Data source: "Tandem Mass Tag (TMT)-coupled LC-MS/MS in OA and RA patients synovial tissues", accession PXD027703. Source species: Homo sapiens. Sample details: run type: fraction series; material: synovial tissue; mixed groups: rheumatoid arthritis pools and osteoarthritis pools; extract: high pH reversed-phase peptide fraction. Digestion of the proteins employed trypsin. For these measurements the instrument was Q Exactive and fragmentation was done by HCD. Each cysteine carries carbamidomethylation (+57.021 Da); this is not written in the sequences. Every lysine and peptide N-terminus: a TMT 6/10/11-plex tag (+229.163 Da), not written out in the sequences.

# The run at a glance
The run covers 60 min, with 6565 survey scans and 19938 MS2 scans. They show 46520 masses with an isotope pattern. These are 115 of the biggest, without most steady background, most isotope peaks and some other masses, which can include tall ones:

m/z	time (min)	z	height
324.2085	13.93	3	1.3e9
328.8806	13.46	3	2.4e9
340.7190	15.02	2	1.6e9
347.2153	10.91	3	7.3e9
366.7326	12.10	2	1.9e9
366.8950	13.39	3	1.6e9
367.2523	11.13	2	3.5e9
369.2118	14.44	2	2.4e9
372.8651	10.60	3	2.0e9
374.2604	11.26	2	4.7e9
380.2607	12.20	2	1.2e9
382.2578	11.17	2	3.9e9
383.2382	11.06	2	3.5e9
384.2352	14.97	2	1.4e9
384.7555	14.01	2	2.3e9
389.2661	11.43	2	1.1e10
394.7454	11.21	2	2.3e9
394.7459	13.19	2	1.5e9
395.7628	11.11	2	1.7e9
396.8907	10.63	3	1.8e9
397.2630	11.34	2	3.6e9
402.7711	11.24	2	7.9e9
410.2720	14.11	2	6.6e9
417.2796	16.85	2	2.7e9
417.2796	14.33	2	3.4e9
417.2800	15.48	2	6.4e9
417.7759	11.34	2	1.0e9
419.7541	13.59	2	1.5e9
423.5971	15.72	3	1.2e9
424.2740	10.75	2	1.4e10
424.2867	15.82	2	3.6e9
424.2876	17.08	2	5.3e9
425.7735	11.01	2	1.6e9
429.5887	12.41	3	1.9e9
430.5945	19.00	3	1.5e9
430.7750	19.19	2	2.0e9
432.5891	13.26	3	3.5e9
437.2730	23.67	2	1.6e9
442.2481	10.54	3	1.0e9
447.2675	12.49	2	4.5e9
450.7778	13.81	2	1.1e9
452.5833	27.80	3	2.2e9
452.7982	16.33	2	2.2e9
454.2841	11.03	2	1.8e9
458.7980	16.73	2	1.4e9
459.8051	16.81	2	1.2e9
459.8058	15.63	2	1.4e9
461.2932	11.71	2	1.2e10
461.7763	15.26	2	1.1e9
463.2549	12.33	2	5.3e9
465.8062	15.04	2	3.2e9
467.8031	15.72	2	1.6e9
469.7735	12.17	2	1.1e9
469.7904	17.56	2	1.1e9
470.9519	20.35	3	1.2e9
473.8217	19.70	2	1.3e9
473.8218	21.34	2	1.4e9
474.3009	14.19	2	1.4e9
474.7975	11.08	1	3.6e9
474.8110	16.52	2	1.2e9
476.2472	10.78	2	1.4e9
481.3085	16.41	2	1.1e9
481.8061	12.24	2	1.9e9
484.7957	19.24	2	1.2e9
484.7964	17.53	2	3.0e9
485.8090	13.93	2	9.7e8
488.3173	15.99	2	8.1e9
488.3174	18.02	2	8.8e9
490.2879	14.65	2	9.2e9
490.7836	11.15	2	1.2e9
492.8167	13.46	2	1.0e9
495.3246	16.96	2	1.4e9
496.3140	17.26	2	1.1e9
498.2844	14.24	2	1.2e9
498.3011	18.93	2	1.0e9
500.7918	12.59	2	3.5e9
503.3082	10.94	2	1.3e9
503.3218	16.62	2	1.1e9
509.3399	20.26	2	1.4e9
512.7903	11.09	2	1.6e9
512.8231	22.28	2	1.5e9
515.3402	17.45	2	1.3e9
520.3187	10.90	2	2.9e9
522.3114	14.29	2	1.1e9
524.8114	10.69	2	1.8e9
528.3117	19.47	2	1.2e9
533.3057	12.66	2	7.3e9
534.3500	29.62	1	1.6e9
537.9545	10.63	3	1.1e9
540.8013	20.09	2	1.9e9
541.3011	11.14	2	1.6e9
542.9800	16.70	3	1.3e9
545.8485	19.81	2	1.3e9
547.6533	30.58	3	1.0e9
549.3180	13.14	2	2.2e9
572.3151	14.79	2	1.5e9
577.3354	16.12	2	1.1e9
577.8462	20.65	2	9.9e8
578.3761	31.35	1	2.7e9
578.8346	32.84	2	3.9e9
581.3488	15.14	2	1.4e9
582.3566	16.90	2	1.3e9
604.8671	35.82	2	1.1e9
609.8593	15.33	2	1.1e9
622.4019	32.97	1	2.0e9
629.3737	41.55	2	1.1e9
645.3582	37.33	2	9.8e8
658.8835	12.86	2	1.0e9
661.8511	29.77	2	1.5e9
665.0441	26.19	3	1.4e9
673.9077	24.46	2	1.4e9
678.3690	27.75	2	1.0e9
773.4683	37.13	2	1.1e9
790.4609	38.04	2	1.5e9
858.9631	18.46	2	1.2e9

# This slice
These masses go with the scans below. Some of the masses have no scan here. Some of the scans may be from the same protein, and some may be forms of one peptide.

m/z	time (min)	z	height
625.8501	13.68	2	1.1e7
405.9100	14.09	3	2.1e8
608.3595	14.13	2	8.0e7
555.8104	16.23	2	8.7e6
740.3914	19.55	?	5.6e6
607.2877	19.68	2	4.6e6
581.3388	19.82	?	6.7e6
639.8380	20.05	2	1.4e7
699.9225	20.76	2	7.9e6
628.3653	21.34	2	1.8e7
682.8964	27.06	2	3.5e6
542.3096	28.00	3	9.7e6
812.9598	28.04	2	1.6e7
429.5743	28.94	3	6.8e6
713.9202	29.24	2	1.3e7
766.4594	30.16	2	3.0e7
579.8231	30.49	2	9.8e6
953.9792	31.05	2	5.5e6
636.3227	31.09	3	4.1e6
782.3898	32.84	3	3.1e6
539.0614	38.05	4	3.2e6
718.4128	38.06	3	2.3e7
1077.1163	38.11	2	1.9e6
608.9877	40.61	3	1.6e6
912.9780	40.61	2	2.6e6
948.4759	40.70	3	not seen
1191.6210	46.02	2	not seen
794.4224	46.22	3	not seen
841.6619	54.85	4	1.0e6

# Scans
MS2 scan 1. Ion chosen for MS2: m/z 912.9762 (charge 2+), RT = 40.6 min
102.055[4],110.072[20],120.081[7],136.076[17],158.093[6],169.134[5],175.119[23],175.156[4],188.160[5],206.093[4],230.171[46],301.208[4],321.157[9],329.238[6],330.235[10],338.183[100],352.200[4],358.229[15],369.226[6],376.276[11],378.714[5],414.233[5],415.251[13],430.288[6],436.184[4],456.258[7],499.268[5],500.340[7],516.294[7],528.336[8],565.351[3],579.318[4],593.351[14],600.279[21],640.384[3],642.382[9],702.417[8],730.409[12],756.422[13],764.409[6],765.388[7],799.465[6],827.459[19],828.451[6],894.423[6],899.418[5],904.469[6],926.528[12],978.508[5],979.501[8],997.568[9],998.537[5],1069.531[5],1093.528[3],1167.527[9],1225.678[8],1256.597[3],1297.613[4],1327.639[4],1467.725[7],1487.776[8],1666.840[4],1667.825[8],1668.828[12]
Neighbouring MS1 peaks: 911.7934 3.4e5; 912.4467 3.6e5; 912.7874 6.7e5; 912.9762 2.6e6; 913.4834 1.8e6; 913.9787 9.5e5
Fragment matches: y1 175.12; y2 338.18; y4 600.28; y9 1069.53; y11 1297.61; y13 1467.73; b1 358.23; b2 415.25; b3 528.34; b4 642.38; b5 756.42; b6 827.46; b7 926.53; b8 997.57; b10 1225.68; b12 1487.78; y1-17 158.09; y2-17 321.16; y3-17 436.18; a1 330.24; a3 500.34; a6 799.47; parent-17^2 904.47; immonium F 120.08; immonium Y 136.08; whole tag 230.17
Interpretation: QGLNNAVALDFDYR
Estimated confidence: 99%
Probably mixed in: VTYHPDGPEGQAYDVDFTPPFR/3 at m/z 913.11, with b2 430.29; y4 516.29; b3 593.35; b4 730.41; y6 764.41; y8 978.51; y9 1093.53; y10 1256.60; y11 1327.64

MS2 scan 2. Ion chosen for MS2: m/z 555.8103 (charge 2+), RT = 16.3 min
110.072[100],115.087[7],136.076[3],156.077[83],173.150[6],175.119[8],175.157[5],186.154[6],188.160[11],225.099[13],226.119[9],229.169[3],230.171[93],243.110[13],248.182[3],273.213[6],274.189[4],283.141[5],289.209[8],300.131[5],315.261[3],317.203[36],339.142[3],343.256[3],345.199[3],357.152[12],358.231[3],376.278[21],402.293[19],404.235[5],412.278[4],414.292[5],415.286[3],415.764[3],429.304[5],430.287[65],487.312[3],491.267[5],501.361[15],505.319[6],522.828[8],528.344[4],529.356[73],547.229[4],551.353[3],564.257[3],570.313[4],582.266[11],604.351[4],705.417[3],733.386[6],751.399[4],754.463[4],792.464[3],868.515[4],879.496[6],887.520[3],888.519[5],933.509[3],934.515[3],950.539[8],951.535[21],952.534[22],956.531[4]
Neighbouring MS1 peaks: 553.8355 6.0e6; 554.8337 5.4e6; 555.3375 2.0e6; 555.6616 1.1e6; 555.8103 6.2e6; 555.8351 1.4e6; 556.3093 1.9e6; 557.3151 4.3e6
Fragment matches: y1 156.08; y2 243.11; y3 300.13; y4 357.15; y6 582.27; b1 317.20; b2 430.29; b3 529.36; b5 754.46; b7 868.52; y2-18 225.10; y4-18 339.14; y6-18 564.26; b2-18 412.28; a1 289.21; a2 402.29; a3 501.36; int(PQ) 226.12; int(PQG) 283.14; immonium H 110.07; whole tag 230.17
Interpretation: SIVPQGGSH
Estimated confidence: 99%

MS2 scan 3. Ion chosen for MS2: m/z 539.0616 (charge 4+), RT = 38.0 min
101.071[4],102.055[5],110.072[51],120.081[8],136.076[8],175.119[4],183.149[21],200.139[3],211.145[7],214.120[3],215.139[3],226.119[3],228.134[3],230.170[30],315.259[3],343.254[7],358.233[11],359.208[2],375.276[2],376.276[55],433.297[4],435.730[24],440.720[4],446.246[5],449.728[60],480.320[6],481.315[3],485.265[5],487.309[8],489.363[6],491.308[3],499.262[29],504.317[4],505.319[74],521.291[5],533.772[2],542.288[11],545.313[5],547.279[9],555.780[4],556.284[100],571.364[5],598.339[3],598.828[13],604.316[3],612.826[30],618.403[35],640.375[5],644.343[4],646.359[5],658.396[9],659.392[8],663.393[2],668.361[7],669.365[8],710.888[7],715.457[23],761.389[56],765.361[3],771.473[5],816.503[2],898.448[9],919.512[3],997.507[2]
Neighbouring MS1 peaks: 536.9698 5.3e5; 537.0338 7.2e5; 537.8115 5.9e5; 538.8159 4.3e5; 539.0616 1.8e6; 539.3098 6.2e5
Fragment matches: y1 376.28; y2 505.32; y3 618.40; y4 715.46; y4^2 358.23; y5 816.50; b2 446.25; b3 545.31; b4 646.36; b5 761.39; b6 898.45; b6^2 449.73; b7 997.51; b7^2 499.26; b8^2 556.28; b9^2 612.83; b10^2 669.37; y2-18 487.31; b6-18^2 440.72; b8-18^2 547.28; b9-17^2 604.32; b11-18^2 710.89; int(PL-28) 183.15; int(NL-28) 200.14; int(PL) 211.15; int(VN) 214.12; int(IT) 215.14; int(NL) 228.13; immonium E 102.06; immonium H 110.07; whole tag 230.17
Interpretation: ESVTDHVNLITPLEK
Estimated confidence: 99%

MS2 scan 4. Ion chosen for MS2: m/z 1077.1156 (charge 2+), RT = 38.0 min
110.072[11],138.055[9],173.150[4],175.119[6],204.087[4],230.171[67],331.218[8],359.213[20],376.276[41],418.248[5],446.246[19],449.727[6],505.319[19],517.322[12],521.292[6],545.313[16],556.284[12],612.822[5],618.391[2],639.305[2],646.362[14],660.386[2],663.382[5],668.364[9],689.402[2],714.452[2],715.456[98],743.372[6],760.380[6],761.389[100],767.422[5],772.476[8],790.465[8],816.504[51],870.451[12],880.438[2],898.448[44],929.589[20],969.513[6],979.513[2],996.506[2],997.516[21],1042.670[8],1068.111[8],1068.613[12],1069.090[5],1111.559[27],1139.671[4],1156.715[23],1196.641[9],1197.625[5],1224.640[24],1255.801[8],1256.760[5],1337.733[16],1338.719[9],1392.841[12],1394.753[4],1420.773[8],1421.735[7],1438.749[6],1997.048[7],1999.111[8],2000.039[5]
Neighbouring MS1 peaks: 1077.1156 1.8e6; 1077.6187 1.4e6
Same neutral mass as scan 3, in a different charge state and at about the same time. Recurring here: scan 3's b6, b7, b8^2, b9^2, y1, y2, y4 and y5.
Fragment matches: y1 376.28; y2 505.32; y4 715.46; y5 816.50; y6 929.59; y7 1042.67; y8 1156.72; y10 1392.84; b1 359.21; b2 446.25; b3 545.31; b4 646.36; b5 761.39; b6 898.45; b7 997.52; b8 1111.56; b8^2 556.28; b9 1224.64; b9^2 612.82; b10 1337.73; b5-18 743.37; b6-18 880.44; b7-18 979.51; b11-18 1420.77; a1 331.22; a2 418.25; a3 517.32; a6 870.45; a9 1196.64; parent-18^2 1068.11; immonium H 110.07; whole tag 230.17; parent-18^2+i 1068.61
Interpretation: ESVTDHVNLITPLEK
Estimated confidence: 99%

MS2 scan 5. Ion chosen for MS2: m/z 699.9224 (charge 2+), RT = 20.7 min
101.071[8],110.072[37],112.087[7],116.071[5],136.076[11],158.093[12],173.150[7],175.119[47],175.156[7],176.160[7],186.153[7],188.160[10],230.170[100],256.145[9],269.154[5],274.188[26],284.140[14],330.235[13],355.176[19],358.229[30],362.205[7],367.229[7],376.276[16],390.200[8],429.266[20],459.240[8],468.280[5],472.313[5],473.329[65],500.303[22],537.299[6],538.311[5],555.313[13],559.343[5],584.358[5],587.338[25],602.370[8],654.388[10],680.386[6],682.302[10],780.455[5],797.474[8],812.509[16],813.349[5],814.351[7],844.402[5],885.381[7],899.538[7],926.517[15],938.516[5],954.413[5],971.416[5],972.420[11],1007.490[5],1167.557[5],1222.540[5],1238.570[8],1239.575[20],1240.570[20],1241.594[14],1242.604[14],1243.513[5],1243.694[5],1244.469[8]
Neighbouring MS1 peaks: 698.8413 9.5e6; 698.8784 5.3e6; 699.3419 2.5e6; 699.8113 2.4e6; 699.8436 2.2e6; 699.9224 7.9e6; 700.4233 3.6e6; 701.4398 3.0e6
Fragment matches: y1 376.28; y2 473.33; y3 602.37; y5 812.51; y6 899.54; b1 358.23; b2 429.27; b3 500.30; b4 587.34; b6 797.47; b7 926.52; y3-18 584.36; a1 330.24; a3 472.31; a4 559.34; immonium Q 101.07; whole tag 230.17
Interpretation: QAASPLEPK
Estimated confidence: 99%

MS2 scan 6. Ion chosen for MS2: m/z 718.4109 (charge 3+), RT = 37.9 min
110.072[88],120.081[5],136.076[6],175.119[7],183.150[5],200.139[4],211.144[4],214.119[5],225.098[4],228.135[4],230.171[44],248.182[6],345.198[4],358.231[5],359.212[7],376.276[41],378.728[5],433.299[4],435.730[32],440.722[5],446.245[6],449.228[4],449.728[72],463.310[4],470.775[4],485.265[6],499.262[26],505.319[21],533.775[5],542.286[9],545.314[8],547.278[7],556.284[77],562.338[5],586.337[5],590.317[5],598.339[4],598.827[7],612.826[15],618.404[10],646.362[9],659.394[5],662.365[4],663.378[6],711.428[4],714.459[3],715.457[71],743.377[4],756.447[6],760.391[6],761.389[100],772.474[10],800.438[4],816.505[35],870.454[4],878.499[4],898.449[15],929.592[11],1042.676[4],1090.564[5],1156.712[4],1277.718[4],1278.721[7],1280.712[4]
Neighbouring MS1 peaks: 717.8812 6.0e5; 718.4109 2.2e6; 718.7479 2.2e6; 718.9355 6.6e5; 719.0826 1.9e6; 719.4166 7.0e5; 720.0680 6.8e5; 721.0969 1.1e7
Same neutral mass as scan 4, in a different charge state and at about the same time. Recurring here: scan 4's b9^2, y1, y2, y4, y5, y6, y7 and y8.
Fragment matches: y1 376.28; y2 505.32; y3 618.40; y4 715.46; y4^2 358.23; y5 816.51; y6 929.59; y7 1042.68; y8 1156.71; b1 359.21; b2 446.25; b3 545.31; b4 646.36; b5 761.39; b6 898.45; b6^2 449.73; b7^2 499.26; b8^2 556.28; b9^2 612.83; b5-18 743.38; b6-18^2 440.72; b8-18^2 547.28; a6 870.45; int(PL-28) 183.15; int(NL-28) 200.14; int(PL) 211.14; int(VN) 214.12; int(NL) 228.14; immonium H 110.07; whole tag 230.17
Interpretation: ESVTDHVNLITPLEK
Estimated confidence: 99%

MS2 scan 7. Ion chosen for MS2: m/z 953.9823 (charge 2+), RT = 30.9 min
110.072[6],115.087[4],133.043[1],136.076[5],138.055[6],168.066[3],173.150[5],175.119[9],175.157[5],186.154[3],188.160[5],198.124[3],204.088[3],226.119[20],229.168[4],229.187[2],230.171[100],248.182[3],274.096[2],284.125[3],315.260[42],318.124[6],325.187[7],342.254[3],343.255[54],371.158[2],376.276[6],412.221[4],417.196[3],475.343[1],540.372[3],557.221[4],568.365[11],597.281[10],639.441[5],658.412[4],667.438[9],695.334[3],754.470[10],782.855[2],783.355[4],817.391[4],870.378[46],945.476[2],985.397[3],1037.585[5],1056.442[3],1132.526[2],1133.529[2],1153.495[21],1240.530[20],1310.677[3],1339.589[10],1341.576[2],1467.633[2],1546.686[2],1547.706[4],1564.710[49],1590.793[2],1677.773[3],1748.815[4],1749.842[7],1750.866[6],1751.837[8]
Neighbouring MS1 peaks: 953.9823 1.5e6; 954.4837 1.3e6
Fragment matches: y1 175.12; y4 597.28; y6 783.36; y7 870.38; y8 985.40; y9 1056.44; y10 1153.50; y11 1240.53; y12 1339.59; y14 1564.71; y14^2 782.86; b1 343.26; b3 568.37; b4 667.44; b5 754.47; b8 1037.59; b11 1310.68; y2-17 318.12; y3-17 417.20; y14-18 1546.69; a1 315.26; a3 540.37; a4 639.44; parent-17^2 945.48; int(PQ-28) 198.12; int(PQ) 226.12; int(PAD) 284.13; int(PQV) 325.19; int(SPAD) 371.16; int(PQVS) 412.22; int(PADSGE) 557.22; immonium C(cam) 133.04; immonium Y 136.08; whole tag 230.17
Interpretation: LPQVSPADSGEYVCR
Estimated confidence: 99%

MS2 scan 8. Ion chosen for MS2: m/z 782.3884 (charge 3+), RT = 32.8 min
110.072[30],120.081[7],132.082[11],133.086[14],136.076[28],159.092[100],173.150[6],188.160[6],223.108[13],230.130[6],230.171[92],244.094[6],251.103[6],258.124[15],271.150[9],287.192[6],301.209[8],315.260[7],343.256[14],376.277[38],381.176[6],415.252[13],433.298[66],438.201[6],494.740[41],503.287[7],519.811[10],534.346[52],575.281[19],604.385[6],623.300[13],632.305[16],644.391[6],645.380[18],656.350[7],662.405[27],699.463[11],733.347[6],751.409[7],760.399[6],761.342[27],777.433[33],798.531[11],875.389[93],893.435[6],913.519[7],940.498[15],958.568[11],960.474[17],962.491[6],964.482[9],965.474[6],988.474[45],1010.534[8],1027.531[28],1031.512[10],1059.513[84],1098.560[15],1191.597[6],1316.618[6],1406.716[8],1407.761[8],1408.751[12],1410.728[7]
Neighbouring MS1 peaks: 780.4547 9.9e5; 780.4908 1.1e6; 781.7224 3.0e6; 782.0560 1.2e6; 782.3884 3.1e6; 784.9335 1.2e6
Fragment matches: none made
Interpretation: unknown

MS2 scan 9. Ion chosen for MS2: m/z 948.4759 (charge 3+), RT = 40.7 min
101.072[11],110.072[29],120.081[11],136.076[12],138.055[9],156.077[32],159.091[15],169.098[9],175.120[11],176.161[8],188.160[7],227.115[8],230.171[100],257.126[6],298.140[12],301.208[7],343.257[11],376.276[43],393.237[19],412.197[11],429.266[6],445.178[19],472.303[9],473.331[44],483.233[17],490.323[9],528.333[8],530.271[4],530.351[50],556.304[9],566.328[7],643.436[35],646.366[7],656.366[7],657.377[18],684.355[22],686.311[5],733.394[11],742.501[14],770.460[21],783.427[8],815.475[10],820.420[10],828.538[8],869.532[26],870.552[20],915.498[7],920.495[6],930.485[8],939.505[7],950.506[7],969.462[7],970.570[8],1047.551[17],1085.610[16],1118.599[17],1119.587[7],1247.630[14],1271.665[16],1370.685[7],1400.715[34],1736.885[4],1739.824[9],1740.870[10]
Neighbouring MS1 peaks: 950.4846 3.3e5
Fragment matches: y1 156.08; y2 227.12; y4 412.20; y5 483.23; y9 969.46; b1 343.26; b2 472.30; b4 646.37; b5 733.39; b6 820.42; b8 1047.55; b9 1118.60; b10 1247.63; b7-18 930.49; int(AGQ) 257.13; immonium Q 101.07; immonium H 110.07; whole tag 230.17
Interpretation: IESSSSQVAEGQTLDLNCLVAGQAH
Estimated confidence: 99%

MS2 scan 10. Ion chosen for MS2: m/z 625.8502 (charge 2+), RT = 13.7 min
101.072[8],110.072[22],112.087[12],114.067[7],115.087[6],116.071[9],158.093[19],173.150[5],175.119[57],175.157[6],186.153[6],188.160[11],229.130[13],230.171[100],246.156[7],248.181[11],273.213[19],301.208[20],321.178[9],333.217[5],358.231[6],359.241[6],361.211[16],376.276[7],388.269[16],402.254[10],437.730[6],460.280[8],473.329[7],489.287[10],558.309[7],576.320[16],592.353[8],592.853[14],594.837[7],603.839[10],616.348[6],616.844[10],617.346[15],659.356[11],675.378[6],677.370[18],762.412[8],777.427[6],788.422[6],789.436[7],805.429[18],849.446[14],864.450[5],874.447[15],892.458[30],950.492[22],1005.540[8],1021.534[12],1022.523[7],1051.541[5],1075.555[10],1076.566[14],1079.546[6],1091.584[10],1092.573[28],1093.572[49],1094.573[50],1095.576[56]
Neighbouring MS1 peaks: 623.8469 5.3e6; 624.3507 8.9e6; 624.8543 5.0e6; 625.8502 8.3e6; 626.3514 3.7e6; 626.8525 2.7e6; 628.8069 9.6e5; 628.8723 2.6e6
Fragment matches: y1 175.12; y2 246.16; y3 359.24; y6 675.38; y7 762.41; y8 849.45; y9 950.49; b1 301.21; b2 402.25; b3 489.29; b4 576.32; b5 677.37; b6 805.43; b7 892.46; b8 1005.54; y1-17 158.09; y2-17 229.13; b4-18 558.31; b5-18 659.36; b7-18 874.45; a1 273.21; a6 777.43; parent-18^2 616.84; immonium Q 101.07; immonium R-17 112.09; whole tag 230.17; parent-18^2+i 617.35
Interpretation: ATSSTQSLAR
Estimated confidence: 99%

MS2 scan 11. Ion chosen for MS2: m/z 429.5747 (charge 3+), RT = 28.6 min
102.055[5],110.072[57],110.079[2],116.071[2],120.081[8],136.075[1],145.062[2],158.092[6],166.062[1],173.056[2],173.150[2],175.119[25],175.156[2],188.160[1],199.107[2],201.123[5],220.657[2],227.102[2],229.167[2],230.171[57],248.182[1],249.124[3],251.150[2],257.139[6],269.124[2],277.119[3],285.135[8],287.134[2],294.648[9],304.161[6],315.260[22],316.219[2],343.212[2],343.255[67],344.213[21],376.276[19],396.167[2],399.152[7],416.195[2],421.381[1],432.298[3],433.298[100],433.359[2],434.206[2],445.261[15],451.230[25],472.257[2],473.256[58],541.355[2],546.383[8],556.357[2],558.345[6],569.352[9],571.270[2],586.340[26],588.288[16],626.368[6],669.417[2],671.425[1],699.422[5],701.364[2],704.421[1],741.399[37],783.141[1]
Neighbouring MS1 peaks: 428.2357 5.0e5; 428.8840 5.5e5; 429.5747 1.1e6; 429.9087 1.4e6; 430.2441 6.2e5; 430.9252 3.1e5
Fragment matches: y1 175.12; y2 304.16; y3 451.23; y4 588.29; y4^2 294.65; y7^2 472.26; b1 344.21; b2 473.26; b3 586.34; b4 699.42; y1-17 158.09; y2-17 287.13; y3-17 434.21; a1 316.22; a2 445.26; a3 558.35; a4 671.43; int(FE-28) 249.12; int(LH) 251.15; int(HF-28) 257.14; int(FE) 277.12; int(HF) 285.14; immonium E 102.06; immonium H 110.07; immonium F 120.08; whole tag 230.17
Interpretation: NELLHFER
Estimated confidence: 99%

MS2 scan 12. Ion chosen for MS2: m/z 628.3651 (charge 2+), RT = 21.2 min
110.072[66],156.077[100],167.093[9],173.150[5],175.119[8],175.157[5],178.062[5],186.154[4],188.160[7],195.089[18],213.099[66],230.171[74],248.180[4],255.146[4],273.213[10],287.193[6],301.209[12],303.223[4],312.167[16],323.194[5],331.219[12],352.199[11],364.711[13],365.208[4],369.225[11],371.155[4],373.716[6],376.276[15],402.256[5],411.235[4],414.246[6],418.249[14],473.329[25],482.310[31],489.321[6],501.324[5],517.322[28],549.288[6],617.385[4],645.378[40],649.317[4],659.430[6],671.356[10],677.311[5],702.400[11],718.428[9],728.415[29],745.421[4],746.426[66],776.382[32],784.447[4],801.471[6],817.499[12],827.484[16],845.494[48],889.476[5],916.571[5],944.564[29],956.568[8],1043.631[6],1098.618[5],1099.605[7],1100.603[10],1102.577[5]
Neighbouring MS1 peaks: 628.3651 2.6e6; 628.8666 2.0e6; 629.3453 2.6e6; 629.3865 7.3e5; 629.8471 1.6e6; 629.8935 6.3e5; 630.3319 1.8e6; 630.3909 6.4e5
Fragment matches: y1 156.08; y2 213.10; y3 312.17; y4 411.24; b1 331.22; b2 418.25; b3 517.32; b4 645.38; b5 746.43; b6 845.49; b7 944.56; b8 1043.63; y2-18 195.09; b5-18 728.42; b6-18 827.48; a1 303.22; a3 489.32; a4 617.39; a5 718.43; a6 817.50; a7 916.57; immonium H 110.07; whole tag 230.17
Interpretation: TSVQTVVVGH
Estimated confidence: 99%

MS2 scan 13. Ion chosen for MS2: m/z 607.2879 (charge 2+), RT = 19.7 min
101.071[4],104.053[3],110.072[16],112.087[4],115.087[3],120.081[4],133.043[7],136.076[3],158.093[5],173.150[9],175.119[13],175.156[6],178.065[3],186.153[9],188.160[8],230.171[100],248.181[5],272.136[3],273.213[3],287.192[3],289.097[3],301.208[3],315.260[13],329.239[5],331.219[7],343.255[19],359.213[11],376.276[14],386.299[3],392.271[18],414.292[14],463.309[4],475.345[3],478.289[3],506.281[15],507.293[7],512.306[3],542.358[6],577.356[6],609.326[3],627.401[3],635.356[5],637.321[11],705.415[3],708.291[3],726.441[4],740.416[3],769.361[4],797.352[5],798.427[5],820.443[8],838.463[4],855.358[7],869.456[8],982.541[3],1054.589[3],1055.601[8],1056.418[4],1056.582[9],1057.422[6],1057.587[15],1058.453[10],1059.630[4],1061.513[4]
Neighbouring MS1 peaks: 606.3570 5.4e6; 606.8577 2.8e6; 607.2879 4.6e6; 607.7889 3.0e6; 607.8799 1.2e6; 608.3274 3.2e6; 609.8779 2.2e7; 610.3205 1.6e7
Fragment matches: y1 175.12; y5 708.29; y6 855.36; b1 359.21; b2 506.28; b3 637.32; b4 797.35; y1-17 158.09; y2-17 272.14; a1 331.22; a2 478.29; a3 609.33; a4 769.36; immonium Q 101.07; immonium M 104.05; immonium R-17 112.09; immonium F 120.08; immonium C(cam) 133.04; whole tag 230.17
Interpretation: EFMCQNR
Estimated confidence: 99%

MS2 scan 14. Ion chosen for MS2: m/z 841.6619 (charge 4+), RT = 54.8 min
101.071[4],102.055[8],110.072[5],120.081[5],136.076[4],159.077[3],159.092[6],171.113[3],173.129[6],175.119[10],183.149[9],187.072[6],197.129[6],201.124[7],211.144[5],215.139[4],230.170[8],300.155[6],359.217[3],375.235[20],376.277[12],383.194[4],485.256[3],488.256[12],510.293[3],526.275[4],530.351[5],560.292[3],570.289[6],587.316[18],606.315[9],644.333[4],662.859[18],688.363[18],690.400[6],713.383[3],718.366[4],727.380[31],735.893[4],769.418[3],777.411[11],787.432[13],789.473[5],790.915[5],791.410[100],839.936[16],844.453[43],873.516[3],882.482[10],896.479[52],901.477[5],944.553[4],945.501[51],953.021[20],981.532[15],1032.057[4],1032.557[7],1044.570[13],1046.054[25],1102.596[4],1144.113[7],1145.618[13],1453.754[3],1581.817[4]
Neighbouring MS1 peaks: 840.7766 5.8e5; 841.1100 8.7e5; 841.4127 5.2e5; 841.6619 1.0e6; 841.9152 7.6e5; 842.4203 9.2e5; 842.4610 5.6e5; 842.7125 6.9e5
Fragment matches: none made
Interpretation: no peptide assigned

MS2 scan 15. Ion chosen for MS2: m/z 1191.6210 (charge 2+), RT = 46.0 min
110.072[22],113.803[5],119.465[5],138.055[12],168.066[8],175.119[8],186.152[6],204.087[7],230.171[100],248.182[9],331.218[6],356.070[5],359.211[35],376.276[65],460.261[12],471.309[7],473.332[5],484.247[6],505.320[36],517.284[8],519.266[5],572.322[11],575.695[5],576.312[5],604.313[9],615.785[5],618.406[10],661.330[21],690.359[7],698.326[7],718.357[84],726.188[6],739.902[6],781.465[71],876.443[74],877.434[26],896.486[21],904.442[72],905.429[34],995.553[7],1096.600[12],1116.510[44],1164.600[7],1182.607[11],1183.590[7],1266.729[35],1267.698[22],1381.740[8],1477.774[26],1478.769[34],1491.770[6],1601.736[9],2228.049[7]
Fragment matches: y1 376.28; y2 505.32; y3 618.41; y4 781.47; y5 896.49; y6 995.55; y7 1096.60; y9 1266.73; y10 1381.74; y11 1478.77; y11^2 739.90; b1 359.21; b2 460.26; b3 517.28; b4 604.31; b5 661.33; b6 718.36; b7 904.44; b9 1116.51; b14 1601.74; a1 331.22; a6 690.36; a7 876.44; parent-18^2 1182.61; whole tag 230.17
Interpretation: ETGSGGWPN(deam)GLTVDYLEK
Estimated confidence: 98%

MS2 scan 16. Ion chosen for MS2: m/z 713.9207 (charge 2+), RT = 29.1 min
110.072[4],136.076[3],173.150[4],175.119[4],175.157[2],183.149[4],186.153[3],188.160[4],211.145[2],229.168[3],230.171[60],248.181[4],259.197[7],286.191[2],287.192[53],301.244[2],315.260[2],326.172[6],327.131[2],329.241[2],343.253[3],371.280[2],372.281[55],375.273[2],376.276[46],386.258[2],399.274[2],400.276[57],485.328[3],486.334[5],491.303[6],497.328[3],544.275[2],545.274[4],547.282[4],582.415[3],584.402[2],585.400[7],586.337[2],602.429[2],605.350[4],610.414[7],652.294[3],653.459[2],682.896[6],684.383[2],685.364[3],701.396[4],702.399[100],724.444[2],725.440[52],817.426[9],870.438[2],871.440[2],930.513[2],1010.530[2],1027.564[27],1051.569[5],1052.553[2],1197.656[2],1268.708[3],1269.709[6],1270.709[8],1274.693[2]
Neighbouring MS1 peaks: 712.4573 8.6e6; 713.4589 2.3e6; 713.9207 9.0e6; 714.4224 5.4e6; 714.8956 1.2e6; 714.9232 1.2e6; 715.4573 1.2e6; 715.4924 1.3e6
Fragment matches: y1 376.28; y2 491.30; y3 605.35; y4 702.40; y5 817.43; y6 930.51; y7 1027.56; b1 287.19; b2 400.28; b3 497.33; b4 610.41; b5 725.44; b8 1051.57; y4-18 684.38; y7-17 1010.53; a1 259.20; a2 372.28; a4 582.42; int(IP-28) 183.15; int(IP) 211.15; int(PLD) 326.17; int(DPN) 327.13; int(PLDPND) 652.29; whole tag 230.17
Interpretation: GIPLDPNDK
Estimated confidence: 99%

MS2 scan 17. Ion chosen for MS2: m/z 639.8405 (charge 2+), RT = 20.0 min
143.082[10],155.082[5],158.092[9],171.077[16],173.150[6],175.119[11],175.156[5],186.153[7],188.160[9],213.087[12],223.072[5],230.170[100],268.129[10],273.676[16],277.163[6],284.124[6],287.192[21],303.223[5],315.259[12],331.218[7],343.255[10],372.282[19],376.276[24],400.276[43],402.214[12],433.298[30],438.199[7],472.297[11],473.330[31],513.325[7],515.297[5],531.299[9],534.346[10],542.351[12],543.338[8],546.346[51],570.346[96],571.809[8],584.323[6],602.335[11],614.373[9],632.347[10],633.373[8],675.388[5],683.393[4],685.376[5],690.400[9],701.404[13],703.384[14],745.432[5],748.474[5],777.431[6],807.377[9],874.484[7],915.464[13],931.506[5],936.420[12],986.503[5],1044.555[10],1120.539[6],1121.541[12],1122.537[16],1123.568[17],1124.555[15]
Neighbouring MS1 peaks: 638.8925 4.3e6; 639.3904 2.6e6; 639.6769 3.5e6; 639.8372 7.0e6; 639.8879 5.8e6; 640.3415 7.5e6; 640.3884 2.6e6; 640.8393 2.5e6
Fragment matches: y1 175.12; y9 807.38; y10 936.42; b1 343.26; b2 472.30; b3 543.34; b4 614.37; b5 701.40; y1-17 158.09; b5-18 683.39; a1 315.26; whole tag 230.17
Interpretation: IEAASMSGAGR
Estimated confidence: 90%
Probably mixed in: TEALTSAK/2 at m/z 639.89, with y1 376.28; b3 531.30; y3 534.35; b5 745.43; y5 748.47

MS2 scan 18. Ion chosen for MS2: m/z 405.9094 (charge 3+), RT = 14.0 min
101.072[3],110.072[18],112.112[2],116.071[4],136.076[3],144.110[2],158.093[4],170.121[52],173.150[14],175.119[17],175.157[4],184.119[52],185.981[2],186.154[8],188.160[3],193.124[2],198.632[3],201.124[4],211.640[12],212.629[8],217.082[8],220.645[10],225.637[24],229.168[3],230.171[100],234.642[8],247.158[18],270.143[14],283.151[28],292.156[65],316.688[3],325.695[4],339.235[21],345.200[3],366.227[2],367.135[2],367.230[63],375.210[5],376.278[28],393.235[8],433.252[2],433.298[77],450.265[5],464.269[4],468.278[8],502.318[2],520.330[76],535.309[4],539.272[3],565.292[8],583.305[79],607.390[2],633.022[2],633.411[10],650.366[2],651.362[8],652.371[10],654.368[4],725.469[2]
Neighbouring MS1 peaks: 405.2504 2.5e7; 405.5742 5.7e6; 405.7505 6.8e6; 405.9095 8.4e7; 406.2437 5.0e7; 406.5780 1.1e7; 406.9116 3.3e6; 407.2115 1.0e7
Fragment matches: y1 376.28; y2 433.30; y3 520.33; y4 633.41; b1 367.23; b1^2 184.12; b2 468.28; b2^2 234.64; b3 583.31; b3^2 292.16; y3-18 502.32; b2-18 450.27; b2-18^2 225.64; b3-18 565.29; b3-18^2 283.15; a1 339.24; int(LS) 201.12; int(TD) 217.08; immonium H 110.07; whole tag 230.17
Interpretation: HTDLSGK
Estimated confidence: 98%

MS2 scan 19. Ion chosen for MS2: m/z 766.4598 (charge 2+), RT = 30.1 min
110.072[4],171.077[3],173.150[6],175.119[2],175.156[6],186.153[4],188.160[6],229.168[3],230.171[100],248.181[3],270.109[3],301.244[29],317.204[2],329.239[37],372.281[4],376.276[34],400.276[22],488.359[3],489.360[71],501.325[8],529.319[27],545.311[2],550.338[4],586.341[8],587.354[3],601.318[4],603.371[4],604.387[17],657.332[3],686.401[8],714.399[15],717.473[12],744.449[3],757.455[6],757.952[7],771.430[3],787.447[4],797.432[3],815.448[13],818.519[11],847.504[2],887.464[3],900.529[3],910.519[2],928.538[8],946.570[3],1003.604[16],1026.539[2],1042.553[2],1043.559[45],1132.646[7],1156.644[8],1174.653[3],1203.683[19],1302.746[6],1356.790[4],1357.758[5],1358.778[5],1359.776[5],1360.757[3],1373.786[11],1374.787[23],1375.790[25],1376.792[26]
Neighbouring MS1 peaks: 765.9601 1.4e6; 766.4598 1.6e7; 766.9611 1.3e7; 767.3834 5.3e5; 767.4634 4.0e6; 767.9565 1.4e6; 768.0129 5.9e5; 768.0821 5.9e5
Fragment matches: y1 376.28; y2 489.36; y3 604.39; y4 717.47; y5 818.52; y6 946.57; y7 1003.60; y8 1132.65; y9 1203.68; b1 329.24; b2 400.28; b3 529.32; b4 586.34; b5 714.40; b6 815.45; b7 928.54; b8 1043.56; b9 1156.64; b6-18 797.43; b7-18 910.52; b8-17 1026.54; a1 301.24; a2 372.28; a3 501.33; a5 686.40; parent-18^2 757.46; parent-17^2 757.95; whole tag 230.17
Interpretation: VAEGQTLDLK
Estimated confidence: 99%

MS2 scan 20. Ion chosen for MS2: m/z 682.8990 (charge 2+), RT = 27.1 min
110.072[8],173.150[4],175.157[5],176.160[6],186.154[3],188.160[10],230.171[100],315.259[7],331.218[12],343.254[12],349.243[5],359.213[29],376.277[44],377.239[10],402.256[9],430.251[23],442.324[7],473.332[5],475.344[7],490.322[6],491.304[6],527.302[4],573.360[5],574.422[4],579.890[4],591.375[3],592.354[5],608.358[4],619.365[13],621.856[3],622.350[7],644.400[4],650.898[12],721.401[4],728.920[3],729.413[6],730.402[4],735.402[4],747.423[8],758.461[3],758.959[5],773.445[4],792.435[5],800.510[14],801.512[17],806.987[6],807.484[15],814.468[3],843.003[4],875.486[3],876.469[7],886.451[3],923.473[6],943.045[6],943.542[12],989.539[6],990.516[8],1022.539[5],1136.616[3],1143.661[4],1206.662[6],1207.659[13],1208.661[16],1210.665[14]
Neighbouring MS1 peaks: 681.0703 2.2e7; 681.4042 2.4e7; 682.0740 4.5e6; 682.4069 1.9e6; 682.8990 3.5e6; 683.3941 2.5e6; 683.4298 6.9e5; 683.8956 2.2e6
Fragment matches: y1 376.28; y3 592.35; y4 721.40; y5 792.44; y6 923.47; y7 1022.54; b1 343.25; b2 442.32; b3 573.36; b4 644.40; b5 773.45; a1 315.26; whole tag 230.17
Interpretation: LVMAESEK
Estimated confidence: 99%

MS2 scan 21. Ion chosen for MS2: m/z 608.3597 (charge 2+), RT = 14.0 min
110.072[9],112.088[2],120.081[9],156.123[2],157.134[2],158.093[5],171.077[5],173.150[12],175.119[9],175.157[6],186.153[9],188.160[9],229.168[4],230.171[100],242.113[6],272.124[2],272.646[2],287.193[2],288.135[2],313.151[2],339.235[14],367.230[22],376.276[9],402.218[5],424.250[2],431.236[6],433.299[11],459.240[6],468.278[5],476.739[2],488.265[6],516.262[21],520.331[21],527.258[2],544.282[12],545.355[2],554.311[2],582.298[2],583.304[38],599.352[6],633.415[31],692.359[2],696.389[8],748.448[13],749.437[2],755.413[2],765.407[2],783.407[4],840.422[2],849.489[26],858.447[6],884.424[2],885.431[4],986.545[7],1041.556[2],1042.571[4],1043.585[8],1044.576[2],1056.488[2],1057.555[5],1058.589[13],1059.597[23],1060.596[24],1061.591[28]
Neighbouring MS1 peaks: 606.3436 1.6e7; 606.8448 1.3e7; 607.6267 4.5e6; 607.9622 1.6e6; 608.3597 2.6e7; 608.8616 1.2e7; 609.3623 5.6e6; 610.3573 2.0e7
Same neutral mass as scan 18, at another charge and at about the same time. The peaks in common include that scan's b1, b2, b3, y1, y2, y3 and y4.
Fragment matches: y1 376.28; y2 433.30; y3 520.33; y4 633.42; y5 748.45; y6 849.49; b1 367.23; b2 468.28; b3 583.30; b4 696.39; b5-18 765.41; a1 339.24; parent-18^2 599.35; immonium H 110.07; whole tag 230.17
Interpretation: HTDLSGK
Estimated confidence: 99%

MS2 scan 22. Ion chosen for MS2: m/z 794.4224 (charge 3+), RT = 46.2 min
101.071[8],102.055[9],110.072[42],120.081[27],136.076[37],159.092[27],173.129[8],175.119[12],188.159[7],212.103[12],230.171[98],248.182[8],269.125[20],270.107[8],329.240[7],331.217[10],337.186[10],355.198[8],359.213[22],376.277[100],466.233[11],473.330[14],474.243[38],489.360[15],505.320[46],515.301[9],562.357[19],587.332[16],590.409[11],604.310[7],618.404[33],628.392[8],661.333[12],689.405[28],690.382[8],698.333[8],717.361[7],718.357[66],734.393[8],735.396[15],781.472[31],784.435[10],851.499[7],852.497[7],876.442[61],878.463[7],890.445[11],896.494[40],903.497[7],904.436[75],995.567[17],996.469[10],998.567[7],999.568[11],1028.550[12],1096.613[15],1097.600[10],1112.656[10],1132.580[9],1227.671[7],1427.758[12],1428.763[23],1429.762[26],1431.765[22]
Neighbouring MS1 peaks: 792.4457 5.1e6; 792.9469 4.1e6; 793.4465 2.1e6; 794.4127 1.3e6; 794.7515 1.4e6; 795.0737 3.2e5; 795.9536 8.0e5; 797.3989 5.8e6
Relative to scan 15, this peptide measures about 0.98 Da lighter. The peaks in common include that scan's b7, y1, y2, y3, y4, y5, y6 and y7.
Fragment matches: y1 376.28; y2 505.32; y3 618.40; y4 781.47; y5 896.49; y6 995.57; y7 1096.61; b1 359.21; b4 604.31; b5 661.33; b6 718.36; b7 904.44; a1 331.22; a7 876.44; int(PN) 212.10; int(PNG) 269.13; immonium E 102.06; immonium Y 136.08; immonium W 159.09; whole tag 230.17
Interpretation: ETGSGGWPNGLTVDYLEK
Estimated confidence: 99%

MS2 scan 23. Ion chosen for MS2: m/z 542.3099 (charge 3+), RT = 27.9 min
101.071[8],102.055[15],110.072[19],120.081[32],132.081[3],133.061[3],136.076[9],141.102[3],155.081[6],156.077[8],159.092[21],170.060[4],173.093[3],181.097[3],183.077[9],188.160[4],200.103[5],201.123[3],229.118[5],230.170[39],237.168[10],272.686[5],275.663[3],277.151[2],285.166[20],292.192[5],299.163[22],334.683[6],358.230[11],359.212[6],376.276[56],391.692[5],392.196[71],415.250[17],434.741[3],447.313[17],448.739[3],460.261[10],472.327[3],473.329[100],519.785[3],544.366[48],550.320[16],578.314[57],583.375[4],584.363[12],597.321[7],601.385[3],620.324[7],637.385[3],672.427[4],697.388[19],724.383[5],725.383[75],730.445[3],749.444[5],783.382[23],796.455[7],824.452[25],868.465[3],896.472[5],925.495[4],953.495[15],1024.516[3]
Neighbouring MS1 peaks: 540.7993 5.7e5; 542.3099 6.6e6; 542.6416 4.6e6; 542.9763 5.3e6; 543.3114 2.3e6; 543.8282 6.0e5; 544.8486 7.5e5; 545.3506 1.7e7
Fragment matches: y1 376.28; y2 473.33; y2^2 237.17; y3 601.39; y4 672.43; b1 358.23; b2 415.25; b3 578.31; b4 725.38; b5 824.45; b6 953.50; y3-18 583.38; y3-17 584.36; y8-17^2 597.32; a3 550.32; a4 697.39; a5 796.46; a6 925.50; int(AQ) 200.10; int(VE-28) 201.12; int(VE) 229.12; immonium Q 101.07; immonium E 102.06; immonium F 120.08; immonium Y 136.08; whole tag 230.17
Interpretation: QGYFVEAQPK
Estimated confidence: 99%

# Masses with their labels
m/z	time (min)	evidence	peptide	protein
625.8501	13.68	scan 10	ATSSTQSLAR	NUMA1
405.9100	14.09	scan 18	HTDLSGK	APCS
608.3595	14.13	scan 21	HTDLSGK	APCS
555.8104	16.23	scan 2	SIVPQGGSH	HSPG2
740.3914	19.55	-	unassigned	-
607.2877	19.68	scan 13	EFMCQNR	LRP1
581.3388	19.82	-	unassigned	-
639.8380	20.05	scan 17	IEAASMSGAGR	LRP1
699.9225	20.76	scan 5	QAASPLEPK	NUMA1
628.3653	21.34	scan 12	TSVQTVVVGH	HSPG2
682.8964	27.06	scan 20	LVMAESEK	NUMA1
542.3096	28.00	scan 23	QGYFVEAQPK	APCS
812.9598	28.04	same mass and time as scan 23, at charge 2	QGYFVEAQPK	APCS
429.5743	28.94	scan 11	NELLHFER	HSPG2
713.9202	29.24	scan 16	GIPLDPNDK	LRP1
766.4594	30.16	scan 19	VAEGQTLDLK	HSPG2
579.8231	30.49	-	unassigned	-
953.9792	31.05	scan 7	LPQVSPADSGEYVCR	HSPG2
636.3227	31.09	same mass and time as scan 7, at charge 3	LPQVSPADSGEYVCR	HSPG2
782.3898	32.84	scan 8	unassigned	-
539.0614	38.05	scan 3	ESVTDHVNLITPLEK	APCS
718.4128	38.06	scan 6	ESVTDHVNLITPLEK	APCS
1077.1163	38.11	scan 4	ESVTDHVNLITPLEK	APCS
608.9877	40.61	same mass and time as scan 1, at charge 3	QGLNNAVALDFDYR	LRP1
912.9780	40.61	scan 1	QGLNNAVALDFDYR	LRP1
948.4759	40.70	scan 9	IESSSSQVAEGQTLDLNCLVAGQAH	HSPG2
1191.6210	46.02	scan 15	ETGSGGWPN(deam)GLTVDYLEK	LRP1
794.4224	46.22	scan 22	ETGSGGWPNGLTVDYLEK	LRP1
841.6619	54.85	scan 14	unassigned	-

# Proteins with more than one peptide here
- Scans 1, 13, 15, 16, 17 and 22: 5 peptides of Prolow-density lipoprotein receptor-related protein 1 (LRP1, Q07954). These scans cover residues 1413-1423, 1429-1446, 1903-1911, 2822-2828 and 3054-3067 of its 4544 residues.
- Scans 2, 7, 9, 11, 12 and 19: 6 peptides of Basement membrane-specific heparan sulfate proteoglycan core protein (HSPG2, P98160). These scans cover residues 1686-1694, 2104-2118, 2441-2465, 2838-2847, 3347-3354 and 3495-3504 of its 4391 residues.
- Scans 3, 4, 6, 18, 21 and 23: 3 peptides of Serum amyloid P-component (APCS, P02743). These scans cover residues 20-26, 33-47 and 140-149 of its 223 residues.
- Scans 5, 10 and 20: 3 peptides of Nuclear mitotic apparatus protein 1 (NUMA1, Q14980). These scans cover residues 268-276, 1254-1261 and 1850-1859 of its 2115 residues.